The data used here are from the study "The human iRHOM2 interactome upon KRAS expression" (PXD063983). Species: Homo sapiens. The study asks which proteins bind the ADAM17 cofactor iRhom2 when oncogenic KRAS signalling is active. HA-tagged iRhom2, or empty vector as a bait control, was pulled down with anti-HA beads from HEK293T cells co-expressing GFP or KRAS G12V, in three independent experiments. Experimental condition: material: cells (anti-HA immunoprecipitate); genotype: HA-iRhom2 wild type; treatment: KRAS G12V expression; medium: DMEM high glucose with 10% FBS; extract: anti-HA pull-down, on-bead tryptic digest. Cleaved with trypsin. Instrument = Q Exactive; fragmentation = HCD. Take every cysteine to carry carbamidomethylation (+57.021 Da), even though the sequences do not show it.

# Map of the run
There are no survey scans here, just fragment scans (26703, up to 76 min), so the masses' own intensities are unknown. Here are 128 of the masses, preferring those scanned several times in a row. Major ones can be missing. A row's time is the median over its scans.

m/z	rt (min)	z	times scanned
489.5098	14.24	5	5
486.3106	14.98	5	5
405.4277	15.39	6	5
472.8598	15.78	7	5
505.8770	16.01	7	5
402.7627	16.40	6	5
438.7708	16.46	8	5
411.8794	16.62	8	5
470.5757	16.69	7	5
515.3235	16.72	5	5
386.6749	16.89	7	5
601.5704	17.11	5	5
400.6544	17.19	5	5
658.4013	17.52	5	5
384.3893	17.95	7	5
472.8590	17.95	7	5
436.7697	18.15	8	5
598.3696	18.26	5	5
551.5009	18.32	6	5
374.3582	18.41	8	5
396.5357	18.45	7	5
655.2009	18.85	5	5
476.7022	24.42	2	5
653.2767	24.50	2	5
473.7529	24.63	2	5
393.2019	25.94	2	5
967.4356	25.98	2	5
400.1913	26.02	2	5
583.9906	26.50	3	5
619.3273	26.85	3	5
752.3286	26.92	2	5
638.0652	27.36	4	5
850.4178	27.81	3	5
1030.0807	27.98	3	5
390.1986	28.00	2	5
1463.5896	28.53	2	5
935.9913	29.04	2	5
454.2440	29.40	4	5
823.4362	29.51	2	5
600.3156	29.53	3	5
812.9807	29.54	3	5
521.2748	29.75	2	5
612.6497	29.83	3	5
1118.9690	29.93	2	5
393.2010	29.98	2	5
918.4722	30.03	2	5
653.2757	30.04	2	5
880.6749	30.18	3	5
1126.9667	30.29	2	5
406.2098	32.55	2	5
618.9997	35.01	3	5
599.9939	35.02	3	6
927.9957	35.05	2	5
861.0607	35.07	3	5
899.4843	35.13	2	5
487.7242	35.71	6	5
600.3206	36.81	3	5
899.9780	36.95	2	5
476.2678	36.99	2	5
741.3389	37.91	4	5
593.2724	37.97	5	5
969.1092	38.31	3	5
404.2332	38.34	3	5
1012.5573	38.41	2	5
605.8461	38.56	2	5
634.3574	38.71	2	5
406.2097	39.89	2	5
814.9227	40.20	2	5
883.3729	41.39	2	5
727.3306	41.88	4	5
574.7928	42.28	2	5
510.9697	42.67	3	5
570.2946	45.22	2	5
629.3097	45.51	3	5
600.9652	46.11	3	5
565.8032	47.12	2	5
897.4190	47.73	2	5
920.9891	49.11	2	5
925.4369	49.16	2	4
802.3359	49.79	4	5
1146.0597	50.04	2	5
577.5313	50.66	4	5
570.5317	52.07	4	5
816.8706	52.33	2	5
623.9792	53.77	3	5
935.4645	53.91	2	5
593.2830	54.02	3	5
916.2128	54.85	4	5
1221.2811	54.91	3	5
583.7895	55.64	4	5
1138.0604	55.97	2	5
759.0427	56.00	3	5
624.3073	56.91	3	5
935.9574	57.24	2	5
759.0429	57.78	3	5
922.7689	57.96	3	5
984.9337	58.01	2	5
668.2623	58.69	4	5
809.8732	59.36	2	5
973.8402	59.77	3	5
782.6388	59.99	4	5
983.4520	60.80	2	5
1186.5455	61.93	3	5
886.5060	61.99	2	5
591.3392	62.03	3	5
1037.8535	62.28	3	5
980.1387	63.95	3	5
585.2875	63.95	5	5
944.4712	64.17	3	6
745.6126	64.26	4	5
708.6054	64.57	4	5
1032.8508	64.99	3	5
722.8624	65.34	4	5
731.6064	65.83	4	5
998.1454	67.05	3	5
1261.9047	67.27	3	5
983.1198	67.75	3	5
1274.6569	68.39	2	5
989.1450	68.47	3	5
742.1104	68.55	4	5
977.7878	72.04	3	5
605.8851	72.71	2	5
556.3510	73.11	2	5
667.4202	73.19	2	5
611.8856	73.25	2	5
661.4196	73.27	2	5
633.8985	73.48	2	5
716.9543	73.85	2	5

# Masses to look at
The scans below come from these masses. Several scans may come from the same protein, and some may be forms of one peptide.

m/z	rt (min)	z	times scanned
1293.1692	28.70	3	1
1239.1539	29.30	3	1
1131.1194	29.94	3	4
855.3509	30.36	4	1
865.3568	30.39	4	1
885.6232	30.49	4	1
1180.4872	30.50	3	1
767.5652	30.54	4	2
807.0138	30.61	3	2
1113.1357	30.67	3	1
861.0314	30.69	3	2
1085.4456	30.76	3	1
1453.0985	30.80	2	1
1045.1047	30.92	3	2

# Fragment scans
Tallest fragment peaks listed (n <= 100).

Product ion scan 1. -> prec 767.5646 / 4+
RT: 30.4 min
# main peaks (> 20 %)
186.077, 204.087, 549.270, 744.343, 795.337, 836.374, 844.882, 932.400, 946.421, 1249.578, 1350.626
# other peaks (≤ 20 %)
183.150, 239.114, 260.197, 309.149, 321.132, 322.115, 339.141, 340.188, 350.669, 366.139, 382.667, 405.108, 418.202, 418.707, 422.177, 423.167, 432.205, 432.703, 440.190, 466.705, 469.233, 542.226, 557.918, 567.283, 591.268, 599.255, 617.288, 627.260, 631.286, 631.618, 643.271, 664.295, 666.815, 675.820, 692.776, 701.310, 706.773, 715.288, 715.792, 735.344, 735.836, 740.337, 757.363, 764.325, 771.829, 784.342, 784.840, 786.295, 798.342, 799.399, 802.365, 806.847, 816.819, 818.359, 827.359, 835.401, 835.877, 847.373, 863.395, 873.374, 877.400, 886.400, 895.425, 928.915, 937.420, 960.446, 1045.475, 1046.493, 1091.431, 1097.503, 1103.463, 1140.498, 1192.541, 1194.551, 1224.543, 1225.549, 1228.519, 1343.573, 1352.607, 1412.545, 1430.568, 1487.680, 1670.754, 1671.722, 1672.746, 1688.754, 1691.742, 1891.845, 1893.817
Peak identities:
260.197,y2
549.270,y4
664.295,y5
795.337,y6
932.400,y7
466.705,y7^2
1045.475,y8
1192.541,y9
1249.578,y10
1350.626,y11
675.820,y11^2
1487.680,y12
744.343,y12^2
339.141,b3
440.190,b4
757.363,b7
1140.498,b10
715.288,b12^2
771.829,b13^2
666.815,y11-H2O^2
735.344,y12-H2O^2
735.836,y12-NH3^2
321.132,b3-H2O
322.115,b3-NH3
422.177,b4-H2O
423.167,b4-NH3
627.260,b6-NH3
740.337,b7-NH3
877.400,b8-NH3
1412.545,b12-NH3
706.773,b12-NH3^2
186.077,ox HexNAc-H2O
204.087,ox HexNAc
366.139,ox HexHexNAc
631.286,Y1^3
844.882,Y0^2
946.421,Y1^2
1688.754,Y0
1891.845,Y1
239.114,int. HT
405.108,int. DCE
631.618,Y1^3+i
715.792,b12^2+i
Call: SN[Glycan:HexNAc2Hex6]HTGFLHMDCEIK
P(correct): 90%

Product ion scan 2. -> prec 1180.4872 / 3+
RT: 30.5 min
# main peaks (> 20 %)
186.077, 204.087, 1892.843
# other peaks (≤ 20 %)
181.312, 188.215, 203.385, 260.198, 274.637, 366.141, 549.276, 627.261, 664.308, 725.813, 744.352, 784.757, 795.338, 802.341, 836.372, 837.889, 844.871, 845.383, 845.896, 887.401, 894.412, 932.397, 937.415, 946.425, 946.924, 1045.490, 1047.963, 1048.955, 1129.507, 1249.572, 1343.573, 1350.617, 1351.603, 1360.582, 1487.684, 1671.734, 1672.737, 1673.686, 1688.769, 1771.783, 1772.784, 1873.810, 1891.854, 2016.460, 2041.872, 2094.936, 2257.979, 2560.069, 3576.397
Peak identities:
260.198,y2
549.276,y4
664.308,y5
795.338,y6
932.397,y7
1045.490,y8
1249.572,y10
1350.617,y11
1487.684,y12
744.352,y12^2
894.412,b8
627.261,b6-NH3
186.077,ox HexNAc-H2O
204.087,ox HexNAc
366.141,ox HexHexNAc
844.871,Y0^2
946.425,Y1^2
1047.963,Y2^2
1688.769,Y0
1891.854,Y1
2094.936,Y2
946.924,Y1^2+i
1892.843,Y1+i
Call: SNHTGFLHMDCEIK plus an N-glycan near 1851 Da; its composition is open
P(correct): 90%

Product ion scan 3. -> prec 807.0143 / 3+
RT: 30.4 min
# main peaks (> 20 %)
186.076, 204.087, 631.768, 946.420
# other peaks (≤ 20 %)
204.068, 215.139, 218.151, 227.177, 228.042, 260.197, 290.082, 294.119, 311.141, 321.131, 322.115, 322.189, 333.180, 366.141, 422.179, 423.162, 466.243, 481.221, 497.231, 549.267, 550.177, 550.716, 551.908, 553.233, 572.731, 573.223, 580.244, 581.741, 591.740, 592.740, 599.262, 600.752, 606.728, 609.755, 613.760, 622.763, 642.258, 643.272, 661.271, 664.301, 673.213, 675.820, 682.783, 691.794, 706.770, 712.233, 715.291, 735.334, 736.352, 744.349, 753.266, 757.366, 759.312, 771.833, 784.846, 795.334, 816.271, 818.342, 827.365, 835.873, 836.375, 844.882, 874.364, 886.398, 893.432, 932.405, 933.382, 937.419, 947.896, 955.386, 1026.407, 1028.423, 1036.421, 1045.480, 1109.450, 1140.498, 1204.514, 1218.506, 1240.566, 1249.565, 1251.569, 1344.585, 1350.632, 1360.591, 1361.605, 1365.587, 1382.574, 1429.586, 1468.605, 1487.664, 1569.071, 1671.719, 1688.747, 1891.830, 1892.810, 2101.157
Peak identities:
260.197,y2
549.267,y4
664.301,y5
795.334,y6
932.405,y7
1045.480,y8
1249.565,y10
1350.632,y11
675.820,y11^2
1487.664,y12
744.349,y12^2
757.366,b7
1140.498,b10
1429.586,b12
715.291,b12^2
771.833,b13^2
735.334,y12-H2O^2
321.131,b3-H2O
322.115,b3-NH3
422.179,b4-H2O
423.162,b4-NH3
642.258,b11-NH3^2
706.770,b12-NH3^2
311.141,a3
186.076,ox HexNAc-H2O
204.087,ox HexNAc
366.141,ox HexHexNAc
844.882,Y0^2
946.420,Y1^2
1688.747,Y0
1891.830,Y1
290.082,int. CE
Call: SN[Glycan:HexNAc2Hex2]HTGFLHMDCEIK
P(correct): 90%

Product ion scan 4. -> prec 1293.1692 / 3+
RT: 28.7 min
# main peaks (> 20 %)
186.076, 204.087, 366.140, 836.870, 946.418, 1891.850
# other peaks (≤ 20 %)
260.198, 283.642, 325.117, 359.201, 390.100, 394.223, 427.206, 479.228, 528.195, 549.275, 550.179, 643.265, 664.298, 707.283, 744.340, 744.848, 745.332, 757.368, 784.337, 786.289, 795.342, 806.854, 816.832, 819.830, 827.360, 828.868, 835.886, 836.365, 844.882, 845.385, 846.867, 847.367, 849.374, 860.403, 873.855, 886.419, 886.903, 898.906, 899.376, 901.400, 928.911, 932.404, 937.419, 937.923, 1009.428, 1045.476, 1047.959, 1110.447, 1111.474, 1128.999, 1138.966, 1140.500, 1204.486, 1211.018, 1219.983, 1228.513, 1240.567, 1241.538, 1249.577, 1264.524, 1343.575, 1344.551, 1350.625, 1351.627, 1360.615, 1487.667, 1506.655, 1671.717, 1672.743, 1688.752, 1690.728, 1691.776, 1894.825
Peak identities:
260.198,y2
549.275,y4
664.298,y5
795.342,y6
932.404,y7
1045.476,y8
1249.577,y10
1350.625,y11
1487.667,y12
744.340,y12^2
757.368,b7
1140.500,b10
186.076,ox HexNAc-H2O
204.087,ox HexNAc
366.140,ox HexHexNAc
528.195,ox Hex2HexNAc
844.882,Y0^2
946.418,Y1^2
1047.959,Y2^2
1128.999,Y3^2
1688.752,Y0
1891.850,Y1
744.848,y12^2+i
845.385,Y0^2+i
1351.627,y11+i
Call: SN[Glycan:HexNAc2Hex11]HTGFLHMDCEIK
P(correct): 90%

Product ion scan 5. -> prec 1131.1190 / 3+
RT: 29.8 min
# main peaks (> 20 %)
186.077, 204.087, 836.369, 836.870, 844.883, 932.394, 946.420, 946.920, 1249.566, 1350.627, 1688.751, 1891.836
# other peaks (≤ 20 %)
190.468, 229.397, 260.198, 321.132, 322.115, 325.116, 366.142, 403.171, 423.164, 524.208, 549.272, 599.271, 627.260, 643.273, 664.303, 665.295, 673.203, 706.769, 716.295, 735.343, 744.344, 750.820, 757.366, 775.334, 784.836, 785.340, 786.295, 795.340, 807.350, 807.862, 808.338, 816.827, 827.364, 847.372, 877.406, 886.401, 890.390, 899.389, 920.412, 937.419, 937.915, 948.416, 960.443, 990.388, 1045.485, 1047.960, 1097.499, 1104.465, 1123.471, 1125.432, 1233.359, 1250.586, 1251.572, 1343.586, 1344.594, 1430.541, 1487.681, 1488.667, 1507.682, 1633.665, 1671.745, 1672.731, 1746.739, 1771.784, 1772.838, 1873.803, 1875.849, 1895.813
Peak identities:
260.198,y2
549.272,y4
664.303,y5
795.340,y6
932.394,y7
1045.485,y8
1249.566,y10
1350.627,y11
1487.681,y12
744.344,y12^2
757.366,b7
735.343,y12-H2O^2
321.132,b3-H2O
322.115,b3-NH3
423.164,b4-NH3
627.260,b6-NH3
877.406,b8-NH3
1123.471,b10-NH3
706.769,b12-NH3^2
186.077,ox HexNAc-H2O
204.087,ox HexNAc
366.142,ox HexHexNAc
844.883,Y0^2
946.420,Y1^2
1047.960,Y2^2
1688.751,Y0
1891.836,Y1
946.920,Y1^2+i
Call: SN[Glycan:HexNAc2Hex8]HTGFLHMDCEIK
P(correct): 90%

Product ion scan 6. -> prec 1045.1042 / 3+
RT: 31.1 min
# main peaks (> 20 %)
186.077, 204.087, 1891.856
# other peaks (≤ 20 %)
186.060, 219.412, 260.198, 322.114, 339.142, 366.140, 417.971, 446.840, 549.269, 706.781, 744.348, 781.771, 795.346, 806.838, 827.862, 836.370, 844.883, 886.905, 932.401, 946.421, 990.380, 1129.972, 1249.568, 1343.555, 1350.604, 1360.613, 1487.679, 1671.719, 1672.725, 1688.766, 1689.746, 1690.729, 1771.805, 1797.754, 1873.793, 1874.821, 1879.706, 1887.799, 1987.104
Peak identities:
260.198,y2
549.269,y4
795.346,y6
932.401,y7
1249.568,y10
1350.604,y11
1487.679,y12
744.348,y12^2
339.142,b3
322.114,b3-NH3
706.781,b12-NH3^2
186.077,ox HexNAc-H2O
204.087,ox HexNAc
366.140,ox HexHexNAc
844.883,Y0^2
946.421,Y1^2
1688.766,Y0
1891.856,Y1
Call: SNHTGFLHMDCEIK with an N-glycan of about 1445 Da, composition not settled
P(correct): 90%

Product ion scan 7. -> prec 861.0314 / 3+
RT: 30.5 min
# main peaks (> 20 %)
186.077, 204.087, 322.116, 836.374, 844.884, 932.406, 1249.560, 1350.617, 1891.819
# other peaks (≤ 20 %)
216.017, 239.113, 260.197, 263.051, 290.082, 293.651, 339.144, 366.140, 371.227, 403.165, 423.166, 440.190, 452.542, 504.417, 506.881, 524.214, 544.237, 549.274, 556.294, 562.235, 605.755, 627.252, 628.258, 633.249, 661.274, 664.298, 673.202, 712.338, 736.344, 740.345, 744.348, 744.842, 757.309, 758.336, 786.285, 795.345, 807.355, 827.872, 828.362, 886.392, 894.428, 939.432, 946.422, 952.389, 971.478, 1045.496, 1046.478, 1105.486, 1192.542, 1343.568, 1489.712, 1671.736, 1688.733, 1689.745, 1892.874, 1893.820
Peak identities:
260.197,y2
549.274,y4
664.298,y5
795.345,y6
932.406,y7
1045.496,y8
1192.542,y9
1249.560,y10
1350.617,y11
744.348,y12^2
339.144,b3
440.190,b4
894.428,b8
371.227,y3-H2O
322.116,b3-NH3
423.166,b4-NH3
627.252,b6-NH3
740.345,b7-NH3
562.235,b10-NH3^2
186.077,ox HexNAc-H2O
204.087,ox HexNAc
366.140,ox HexHexNAc
844.884,Y0^2
946.422,Y1^2
1688.733,Y0
1891.819,Y1
239.113,int. HT
290.082,int. CE
403.165,int. CEI
1689.745,Y0+i
Call: SN[Glycan:HexNAc2Hex3]HTGFLHMDCEIK
P(correct): 90%

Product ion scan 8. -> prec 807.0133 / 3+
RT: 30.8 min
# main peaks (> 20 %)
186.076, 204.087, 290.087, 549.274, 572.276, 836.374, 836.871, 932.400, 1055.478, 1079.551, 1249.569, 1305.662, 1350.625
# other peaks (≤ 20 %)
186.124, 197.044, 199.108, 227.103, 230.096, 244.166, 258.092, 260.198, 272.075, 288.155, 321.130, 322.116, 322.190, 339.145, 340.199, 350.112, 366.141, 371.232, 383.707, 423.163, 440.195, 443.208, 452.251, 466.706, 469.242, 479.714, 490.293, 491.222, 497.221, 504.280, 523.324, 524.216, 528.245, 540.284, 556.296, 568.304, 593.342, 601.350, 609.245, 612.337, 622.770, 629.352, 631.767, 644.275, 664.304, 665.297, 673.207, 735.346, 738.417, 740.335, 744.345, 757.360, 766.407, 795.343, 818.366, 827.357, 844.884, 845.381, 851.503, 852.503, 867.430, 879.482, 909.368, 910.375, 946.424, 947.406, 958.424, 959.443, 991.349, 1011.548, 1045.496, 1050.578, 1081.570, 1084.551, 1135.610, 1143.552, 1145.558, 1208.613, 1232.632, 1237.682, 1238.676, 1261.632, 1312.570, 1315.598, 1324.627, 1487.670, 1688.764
Peak identities:
260.198,y2
549.274,y4
664.304,y5
795.343,y6
932.400,y7
466.706,y7^2
1045.496,y8
1249.569,y10
1350.625,y11
1487.670,y12
744.345,y12^2
339.145,b3
440.195,b4
644.275,b6
757.360,b7
371.232,y3-H2O
735.346,y12-H2O^2
321.130,b3-H2O
322.116,b3-NH3
423.163,b4-NH3
740.335,b7-NH3
186.076,ox HexNAc-H2O
204.087,ox HexNAc
366.141,ox HexHexNAc
844.884,Y0^2
946.424,Y1^2
1688.764,Y0
443.208,int. HTGF
497.221,int. LHMD
Call: SN[Glycan:HexNAc2Hex2]HTGFLHMDCEIK
P(correct): 90%

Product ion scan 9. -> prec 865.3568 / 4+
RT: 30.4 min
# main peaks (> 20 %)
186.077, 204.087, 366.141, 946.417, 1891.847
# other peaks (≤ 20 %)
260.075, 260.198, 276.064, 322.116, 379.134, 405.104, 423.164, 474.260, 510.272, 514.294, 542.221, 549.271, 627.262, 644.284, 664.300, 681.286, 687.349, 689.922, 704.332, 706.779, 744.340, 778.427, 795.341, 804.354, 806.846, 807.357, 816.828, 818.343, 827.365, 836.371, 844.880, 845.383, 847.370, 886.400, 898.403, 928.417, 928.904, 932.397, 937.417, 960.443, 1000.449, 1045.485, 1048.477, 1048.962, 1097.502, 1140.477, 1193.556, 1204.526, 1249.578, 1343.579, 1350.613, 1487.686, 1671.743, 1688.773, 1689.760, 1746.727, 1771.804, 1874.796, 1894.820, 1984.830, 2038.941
Peak identities:
260.198,y2
549.271,y4
664.300,y5
795.341,y6
932.397,y7
1045.485,y8
1249.578,y10
1350.613,y11
1487.686,y12
744.340,y12^2
644.284,b6
1140.477,b10
322.116,b3-NH3
423.164,b4-NH3
627.262,b6-NH3
706.779,b12-NH3^2
186.077,ox HexNAc-H2O
204.087,ox HexNAc
366.141,ox HexHexNAc
844.880,Y0^2
946.417,Y1^2
1688.773,Y0
1891.847,Y1
276.064,int. DC
845.383,Y0^2+i
Call: SNHTGFLHMDCEIK plus an N-glycan near 1769 Da; its composition is open, taking the precursor as the M+1 isotope peak
P(correct): 90%

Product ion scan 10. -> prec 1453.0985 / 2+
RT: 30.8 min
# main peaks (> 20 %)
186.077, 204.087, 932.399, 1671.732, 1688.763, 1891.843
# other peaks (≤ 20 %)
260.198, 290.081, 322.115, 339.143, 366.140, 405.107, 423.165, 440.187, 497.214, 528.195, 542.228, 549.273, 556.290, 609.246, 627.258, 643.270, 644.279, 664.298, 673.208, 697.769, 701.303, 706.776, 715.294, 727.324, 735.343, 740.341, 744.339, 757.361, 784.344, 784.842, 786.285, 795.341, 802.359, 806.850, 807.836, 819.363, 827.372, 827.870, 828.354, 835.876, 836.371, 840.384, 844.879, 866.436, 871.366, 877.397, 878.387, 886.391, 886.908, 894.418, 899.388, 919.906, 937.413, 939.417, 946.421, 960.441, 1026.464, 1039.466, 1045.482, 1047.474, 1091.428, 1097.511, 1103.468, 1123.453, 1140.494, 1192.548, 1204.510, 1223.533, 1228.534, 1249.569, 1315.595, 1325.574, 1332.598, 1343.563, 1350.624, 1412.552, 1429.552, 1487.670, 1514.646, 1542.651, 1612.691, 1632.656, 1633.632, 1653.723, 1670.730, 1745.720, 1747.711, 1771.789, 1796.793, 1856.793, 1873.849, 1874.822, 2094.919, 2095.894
Peak identities:
260.198,y2
549.273,y4
664.298,y5
795.341,y6
932.399,y7
1045.482,y8
1192.548,y9
1249.569,y10
1350.624,y11
1487.670,y12
744.339,y12^2
339.143,b3
440.187,b4
497.214,b5
644.279,b6
757.361,b7
894.418,b8
1140.494,b10
1429.552,b12
715.294,b12^2
1542.651,b13
1332.598,y11-H2O
735.343,y12-H2O^2
322.115,b3-NH3
423.165,b4-NH3
627.258,b6-NH3
740.341,b7-NH3
877.397,b8-NH3
1123.453,b10-NH3
1412.552,b12-NH3
706.776,b12-NH3^2
1514.646,a13
186.077,ox HexNAc-H2O
204.087,ox HexNAc
366.140,ox HexHexNAc
528.195,ox Hex2HexNAc
844.879,Y0^2
946.421,Y1^2
1688.763,Y0
1891.843,Y1
2094.919,Y2
290.081,int. CE
405.107,int. DCE
Call: SN[Glycan:HexNAc2Hex5]HTGFLHMDCEIK
P(correct): 90%

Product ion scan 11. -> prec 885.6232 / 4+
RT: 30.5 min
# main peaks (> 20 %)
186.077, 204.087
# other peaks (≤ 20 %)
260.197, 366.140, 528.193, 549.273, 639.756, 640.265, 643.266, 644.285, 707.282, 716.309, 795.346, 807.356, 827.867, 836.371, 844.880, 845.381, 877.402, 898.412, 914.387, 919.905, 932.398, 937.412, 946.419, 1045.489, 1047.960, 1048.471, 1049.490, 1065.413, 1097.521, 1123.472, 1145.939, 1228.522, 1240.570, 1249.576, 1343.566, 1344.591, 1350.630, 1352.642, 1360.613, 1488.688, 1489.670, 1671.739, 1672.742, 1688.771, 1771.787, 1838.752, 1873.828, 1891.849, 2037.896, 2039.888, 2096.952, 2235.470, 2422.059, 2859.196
Peak identities:
260.197,y2
549.273,y4
795.346,y6
932.398,y7
1045.489,y8
1249.576,y10
1350.630,y11
644.285,b6
914.387,y7-H2O
877.402,b8-NH3
1123.472,b10-NH3
186.077,ox HexNAc-H2O
204.087,ox HexNAc
366.140,ox HexHexNAc
528.193,ox Hex2HexNAc
844.880,Y0^2
946.419,Y1^2
1047.960,Y2^2
1688.771,Y0
1891.849,Y1
2037.896,Y1+Fuc
845.381,Y0^2+i
1048.471,Y2^2+i
Call: SNHTGFLHMDCEIK with an N-glycan of about 1851 Da, composition not settled
P(correct): 90%

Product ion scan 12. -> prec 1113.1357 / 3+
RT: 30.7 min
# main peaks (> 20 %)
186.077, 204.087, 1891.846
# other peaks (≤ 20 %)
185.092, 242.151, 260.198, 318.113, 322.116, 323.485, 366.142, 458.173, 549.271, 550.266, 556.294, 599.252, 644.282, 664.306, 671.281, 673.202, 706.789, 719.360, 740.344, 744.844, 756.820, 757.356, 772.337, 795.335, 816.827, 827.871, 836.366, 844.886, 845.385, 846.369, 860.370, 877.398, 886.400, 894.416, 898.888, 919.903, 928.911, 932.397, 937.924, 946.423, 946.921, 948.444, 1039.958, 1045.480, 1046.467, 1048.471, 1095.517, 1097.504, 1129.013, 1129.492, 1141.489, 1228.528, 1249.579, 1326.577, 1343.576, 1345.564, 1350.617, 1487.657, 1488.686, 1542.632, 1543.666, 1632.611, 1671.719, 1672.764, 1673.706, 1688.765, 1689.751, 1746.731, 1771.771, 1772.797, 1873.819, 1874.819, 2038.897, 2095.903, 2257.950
Peak identities:
260.198,y2
549.271,y4
664.306,y5
795.335,y6
932.397,y7
1045.480,y8
1249.579,y10
1350.617,y11
1487.657,y12
644.282,b6
757.356,b7
894.416,b8
1542.632,b13
322.116,b3-NH3
740.344,b7-NH3
877.398,b8-NH3
186.077,ox HexNAc-H2O
204.087,ox HexNAc
366.142,ox HexHexNAc
844.886,Y0^2
946.423,Y1^2
1688.765,Y0
1891.846,Y1
946.921,Y1^2+i
Call: SNHTGFLHMDCEIK plus an N-glycan near 1648 Da; its composition is open, taking the precursor as the M+1 isotope peak
P(correct): 90%

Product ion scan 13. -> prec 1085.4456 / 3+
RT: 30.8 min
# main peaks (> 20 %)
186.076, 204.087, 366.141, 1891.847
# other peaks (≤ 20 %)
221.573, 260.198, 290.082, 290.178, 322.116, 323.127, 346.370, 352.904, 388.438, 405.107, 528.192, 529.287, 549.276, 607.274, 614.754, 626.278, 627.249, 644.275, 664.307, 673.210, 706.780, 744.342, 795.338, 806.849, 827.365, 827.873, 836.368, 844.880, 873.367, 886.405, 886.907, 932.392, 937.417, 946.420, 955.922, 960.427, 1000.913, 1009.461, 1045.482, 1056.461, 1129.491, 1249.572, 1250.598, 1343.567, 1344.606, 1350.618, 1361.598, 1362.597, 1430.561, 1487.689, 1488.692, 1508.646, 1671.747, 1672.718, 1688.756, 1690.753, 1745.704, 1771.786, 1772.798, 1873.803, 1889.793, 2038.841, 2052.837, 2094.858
Peak identities:
260.198,y2
549.276,y4
795.338,y6
932.392,y7
1045.482,y8
1249.572,y10
1350.618,y11
1487.689,y12
744.342,y12^2
644.275,b6
322.116,b3-NH3
627.249,b6-NH3
706.780,b12-NH3^2
186.076,ox HexNAc-H2O
204.087,ox HexNAc
366.141,ox HexHexNAc
528.192,ox Hex2HexNAc
844.880,Y0^2
946.420,Y1^2
1688.756,Y0
1891.847,Y1
290.082,int. CE
405.107,int. DCE
1488.692,y12+i
Call: SNHTGFLHMDCEIK, glycosylated (about 1566 Da of glycan, composition uncertain)
P(correct): 90%

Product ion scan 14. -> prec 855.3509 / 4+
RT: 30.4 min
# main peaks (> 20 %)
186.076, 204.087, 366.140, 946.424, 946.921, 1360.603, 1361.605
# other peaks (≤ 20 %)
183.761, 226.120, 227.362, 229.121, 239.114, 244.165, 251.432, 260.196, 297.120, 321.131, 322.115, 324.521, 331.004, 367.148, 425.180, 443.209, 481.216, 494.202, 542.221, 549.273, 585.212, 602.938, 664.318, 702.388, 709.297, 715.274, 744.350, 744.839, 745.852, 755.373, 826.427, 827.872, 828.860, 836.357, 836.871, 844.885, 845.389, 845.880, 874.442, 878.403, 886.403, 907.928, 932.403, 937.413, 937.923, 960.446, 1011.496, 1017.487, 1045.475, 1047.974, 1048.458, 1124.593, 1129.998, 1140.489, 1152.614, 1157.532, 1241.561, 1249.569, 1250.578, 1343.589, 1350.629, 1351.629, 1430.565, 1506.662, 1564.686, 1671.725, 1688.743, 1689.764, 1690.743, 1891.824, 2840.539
Peak identities:
260.196,y2
549.273,y4
932.403,y7
1045.475,y8
1249.569,y10
1350.629,y11
744.350,y12^2
1140.489,b10
715.274,b12^2
321.131,b3-H2O
322.115,b3-NH3
186.076,ox HexNAc-H2O
204.087,ox HexNAc
366.140,ox HexHexNAc
844.885,Y0^2
946.424,Y1^2
1047.974,Y2^2
1688.743,Y0
1891.824,Y1
239.114,int. HT
845.389,Y0^2+i
946.921,Y1^2+i
1250.578,y10+i
1351.629,y11+i
Call: SNHTGFLHMDCEIK, glycosylated (about 1728 Da of glycan, composition uncertain), taking the precursor as the M+2 isotope peak
P(correct): 90%

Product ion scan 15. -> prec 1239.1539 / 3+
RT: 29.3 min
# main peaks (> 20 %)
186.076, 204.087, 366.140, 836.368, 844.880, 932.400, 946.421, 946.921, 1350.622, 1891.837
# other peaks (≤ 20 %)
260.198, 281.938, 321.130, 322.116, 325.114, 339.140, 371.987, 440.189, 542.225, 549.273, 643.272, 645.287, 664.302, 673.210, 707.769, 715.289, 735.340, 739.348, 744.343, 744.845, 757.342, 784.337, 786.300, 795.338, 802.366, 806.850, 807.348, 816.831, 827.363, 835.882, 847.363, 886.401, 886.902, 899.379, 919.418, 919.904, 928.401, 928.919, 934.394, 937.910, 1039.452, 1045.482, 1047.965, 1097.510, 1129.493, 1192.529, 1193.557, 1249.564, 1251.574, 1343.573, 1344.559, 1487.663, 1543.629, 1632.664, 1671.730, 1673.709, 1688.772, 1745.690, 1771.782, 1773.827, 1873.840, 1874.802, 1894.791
Peak identities:
260.198,y2
549.273,y4
664.302,y5
795.338,y6
932.400,y7
1045.482,y8
1192.529,y9
1249.564,y10
1350.622,y11
1487.663,y12
744.343,y12^2
339.140,b3
440.189,b4
715.289,b12^2
735.340,y12-H2O^2
321.130,b3-H2O
322.116,b3-NH3
739.348,b7-H2O
186.076,ox HexNAc-H2O
204.087,ox HexNAc
366.140,ox HexHexNAc
844.880,Y0^2
946.421,Y1^2
1047.965,Y2^2
1688.772,Y0
1891.837,Y1
744.845,y12^2+i
946.921,Y1^2+i
Call: SN[Glycan:HexNAc2Hex10]HTGFLHMDCEIK
P(correct): 90%

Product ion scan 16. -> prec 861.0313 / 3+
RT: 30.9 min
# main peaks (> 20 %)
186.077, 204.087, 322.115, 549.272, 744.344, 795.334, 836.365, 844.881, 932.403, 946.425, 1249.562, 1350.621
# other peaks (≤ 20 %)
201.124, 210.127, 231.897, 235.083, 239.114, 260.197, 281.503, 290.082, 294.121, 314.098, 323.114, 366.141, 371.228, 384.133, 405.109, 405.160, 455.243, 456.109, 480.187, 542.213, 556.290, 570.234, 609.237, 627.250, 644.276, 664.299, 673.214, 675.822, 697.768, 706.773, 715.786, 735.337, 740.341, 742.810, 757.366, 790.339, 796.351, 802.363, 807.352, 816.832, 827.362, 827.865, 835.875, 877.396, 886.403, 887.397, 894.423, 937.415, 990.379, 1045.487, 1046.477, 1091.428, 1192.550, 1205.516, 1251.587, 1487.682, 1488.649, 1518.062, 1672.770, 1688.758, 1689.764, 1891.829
Peak identities:
260.197,y2
549.272,y4
664.299,y5
795.334,y6
932.403,y7
1045.487,y8
1192.550,y9
1249.562,y10
1350.621,y11
675.822,y11^2
1487.682,y12
744.344,y12^2
644.276,b6
757.366,b7
894.423,b8
371.228,y3-H2O
735.337,y12-H2O^2
322.115,b3-NH3
480.187,b5-NH3
627.250,b6-NH3
740.341,b7-NH3
877.396,b8-NH3
706.773,b12-NH3^2
186.077,ox HexNAc-H2O
204.087,ox HexNAc
366.141,ox HexHexNAc
844.881,Y0^2
946.425,Y1^2
1688.758,Y0
1891.829,Y1
239.114,int. HT
290.082,int. CE
384.133,int. HMD
405.109,int. DCE
455.243,int. GFLH
1689.764,Y0+i
Call: SN[Glycan:HexNAc2Hex3]HTGFLHMDCEIK
P(correct): 90%

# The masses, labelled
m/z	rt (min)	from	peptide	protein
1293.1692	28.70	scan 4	SN[Glycan:HexNAc2Hex11]HTGFLHMDCEIK	RHBDF2
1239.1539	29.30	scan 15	SN[Glycan:HexNAc2Hex10]HTGFLHMDCEIK	RHBDF2
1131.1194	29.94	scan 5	SN[Glycan:HexNAc2Hex8]HTGFLHMDCEIK	RHBDF2
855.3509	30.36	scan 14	SNHTGFLHMDCEIK with an N-glycan of about 1728 Da, composition not settled, taking the precursor as the M+2 isotope peak	RHBDF2
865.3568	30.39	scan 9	SNHTGFLHMDCEIK, glycosylated (about 1769 Da of glycan, composition uncertain), taking the precursor as the M+1 isotope peak	RHBDF2
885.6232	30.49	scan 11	SNHTGFLHMDCEIK with an N-glycan of about 1851 Da, composition not settled	RHBDF2
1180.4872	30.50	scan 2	SNHTGFLHMDCEIK with an N-glycan of about 1851 Da, composition not settled	RHBDF2
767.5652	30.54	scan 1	SN[Glycan:HexNAc2Hex6]HTGFLHMDCEIK	RHBDF2
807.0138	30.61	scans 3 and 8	SN[Glycan:HexNAc2Hex2]HTGFLHMDCEIK	RHBDF2
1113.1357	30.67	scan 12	SNHTGFLHMDCEIK, glycosylated (about 1648 Da of glycan, composition uncertain), taking the precursor as the M+1 isotope peak	RHBDF2
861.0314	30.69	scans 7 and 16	SN[Glycan:HexNAc2Hex3]HTGFLHMDCEIK	RHBDF2
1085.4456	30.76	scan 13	SNHTGFLHMDCEIK, glycosylated (about 1566 Da of glycan, composition uncertain)	RHBDF2
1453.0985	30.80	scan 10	SN[Glycan:HexNAc2Hex5]HTGFLHMDCEIK	RHBDF2
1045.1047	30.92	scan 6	SNHTGFLHMDCEIK with an N-glycan of about 1445 Da, composition not settled	RHBDF2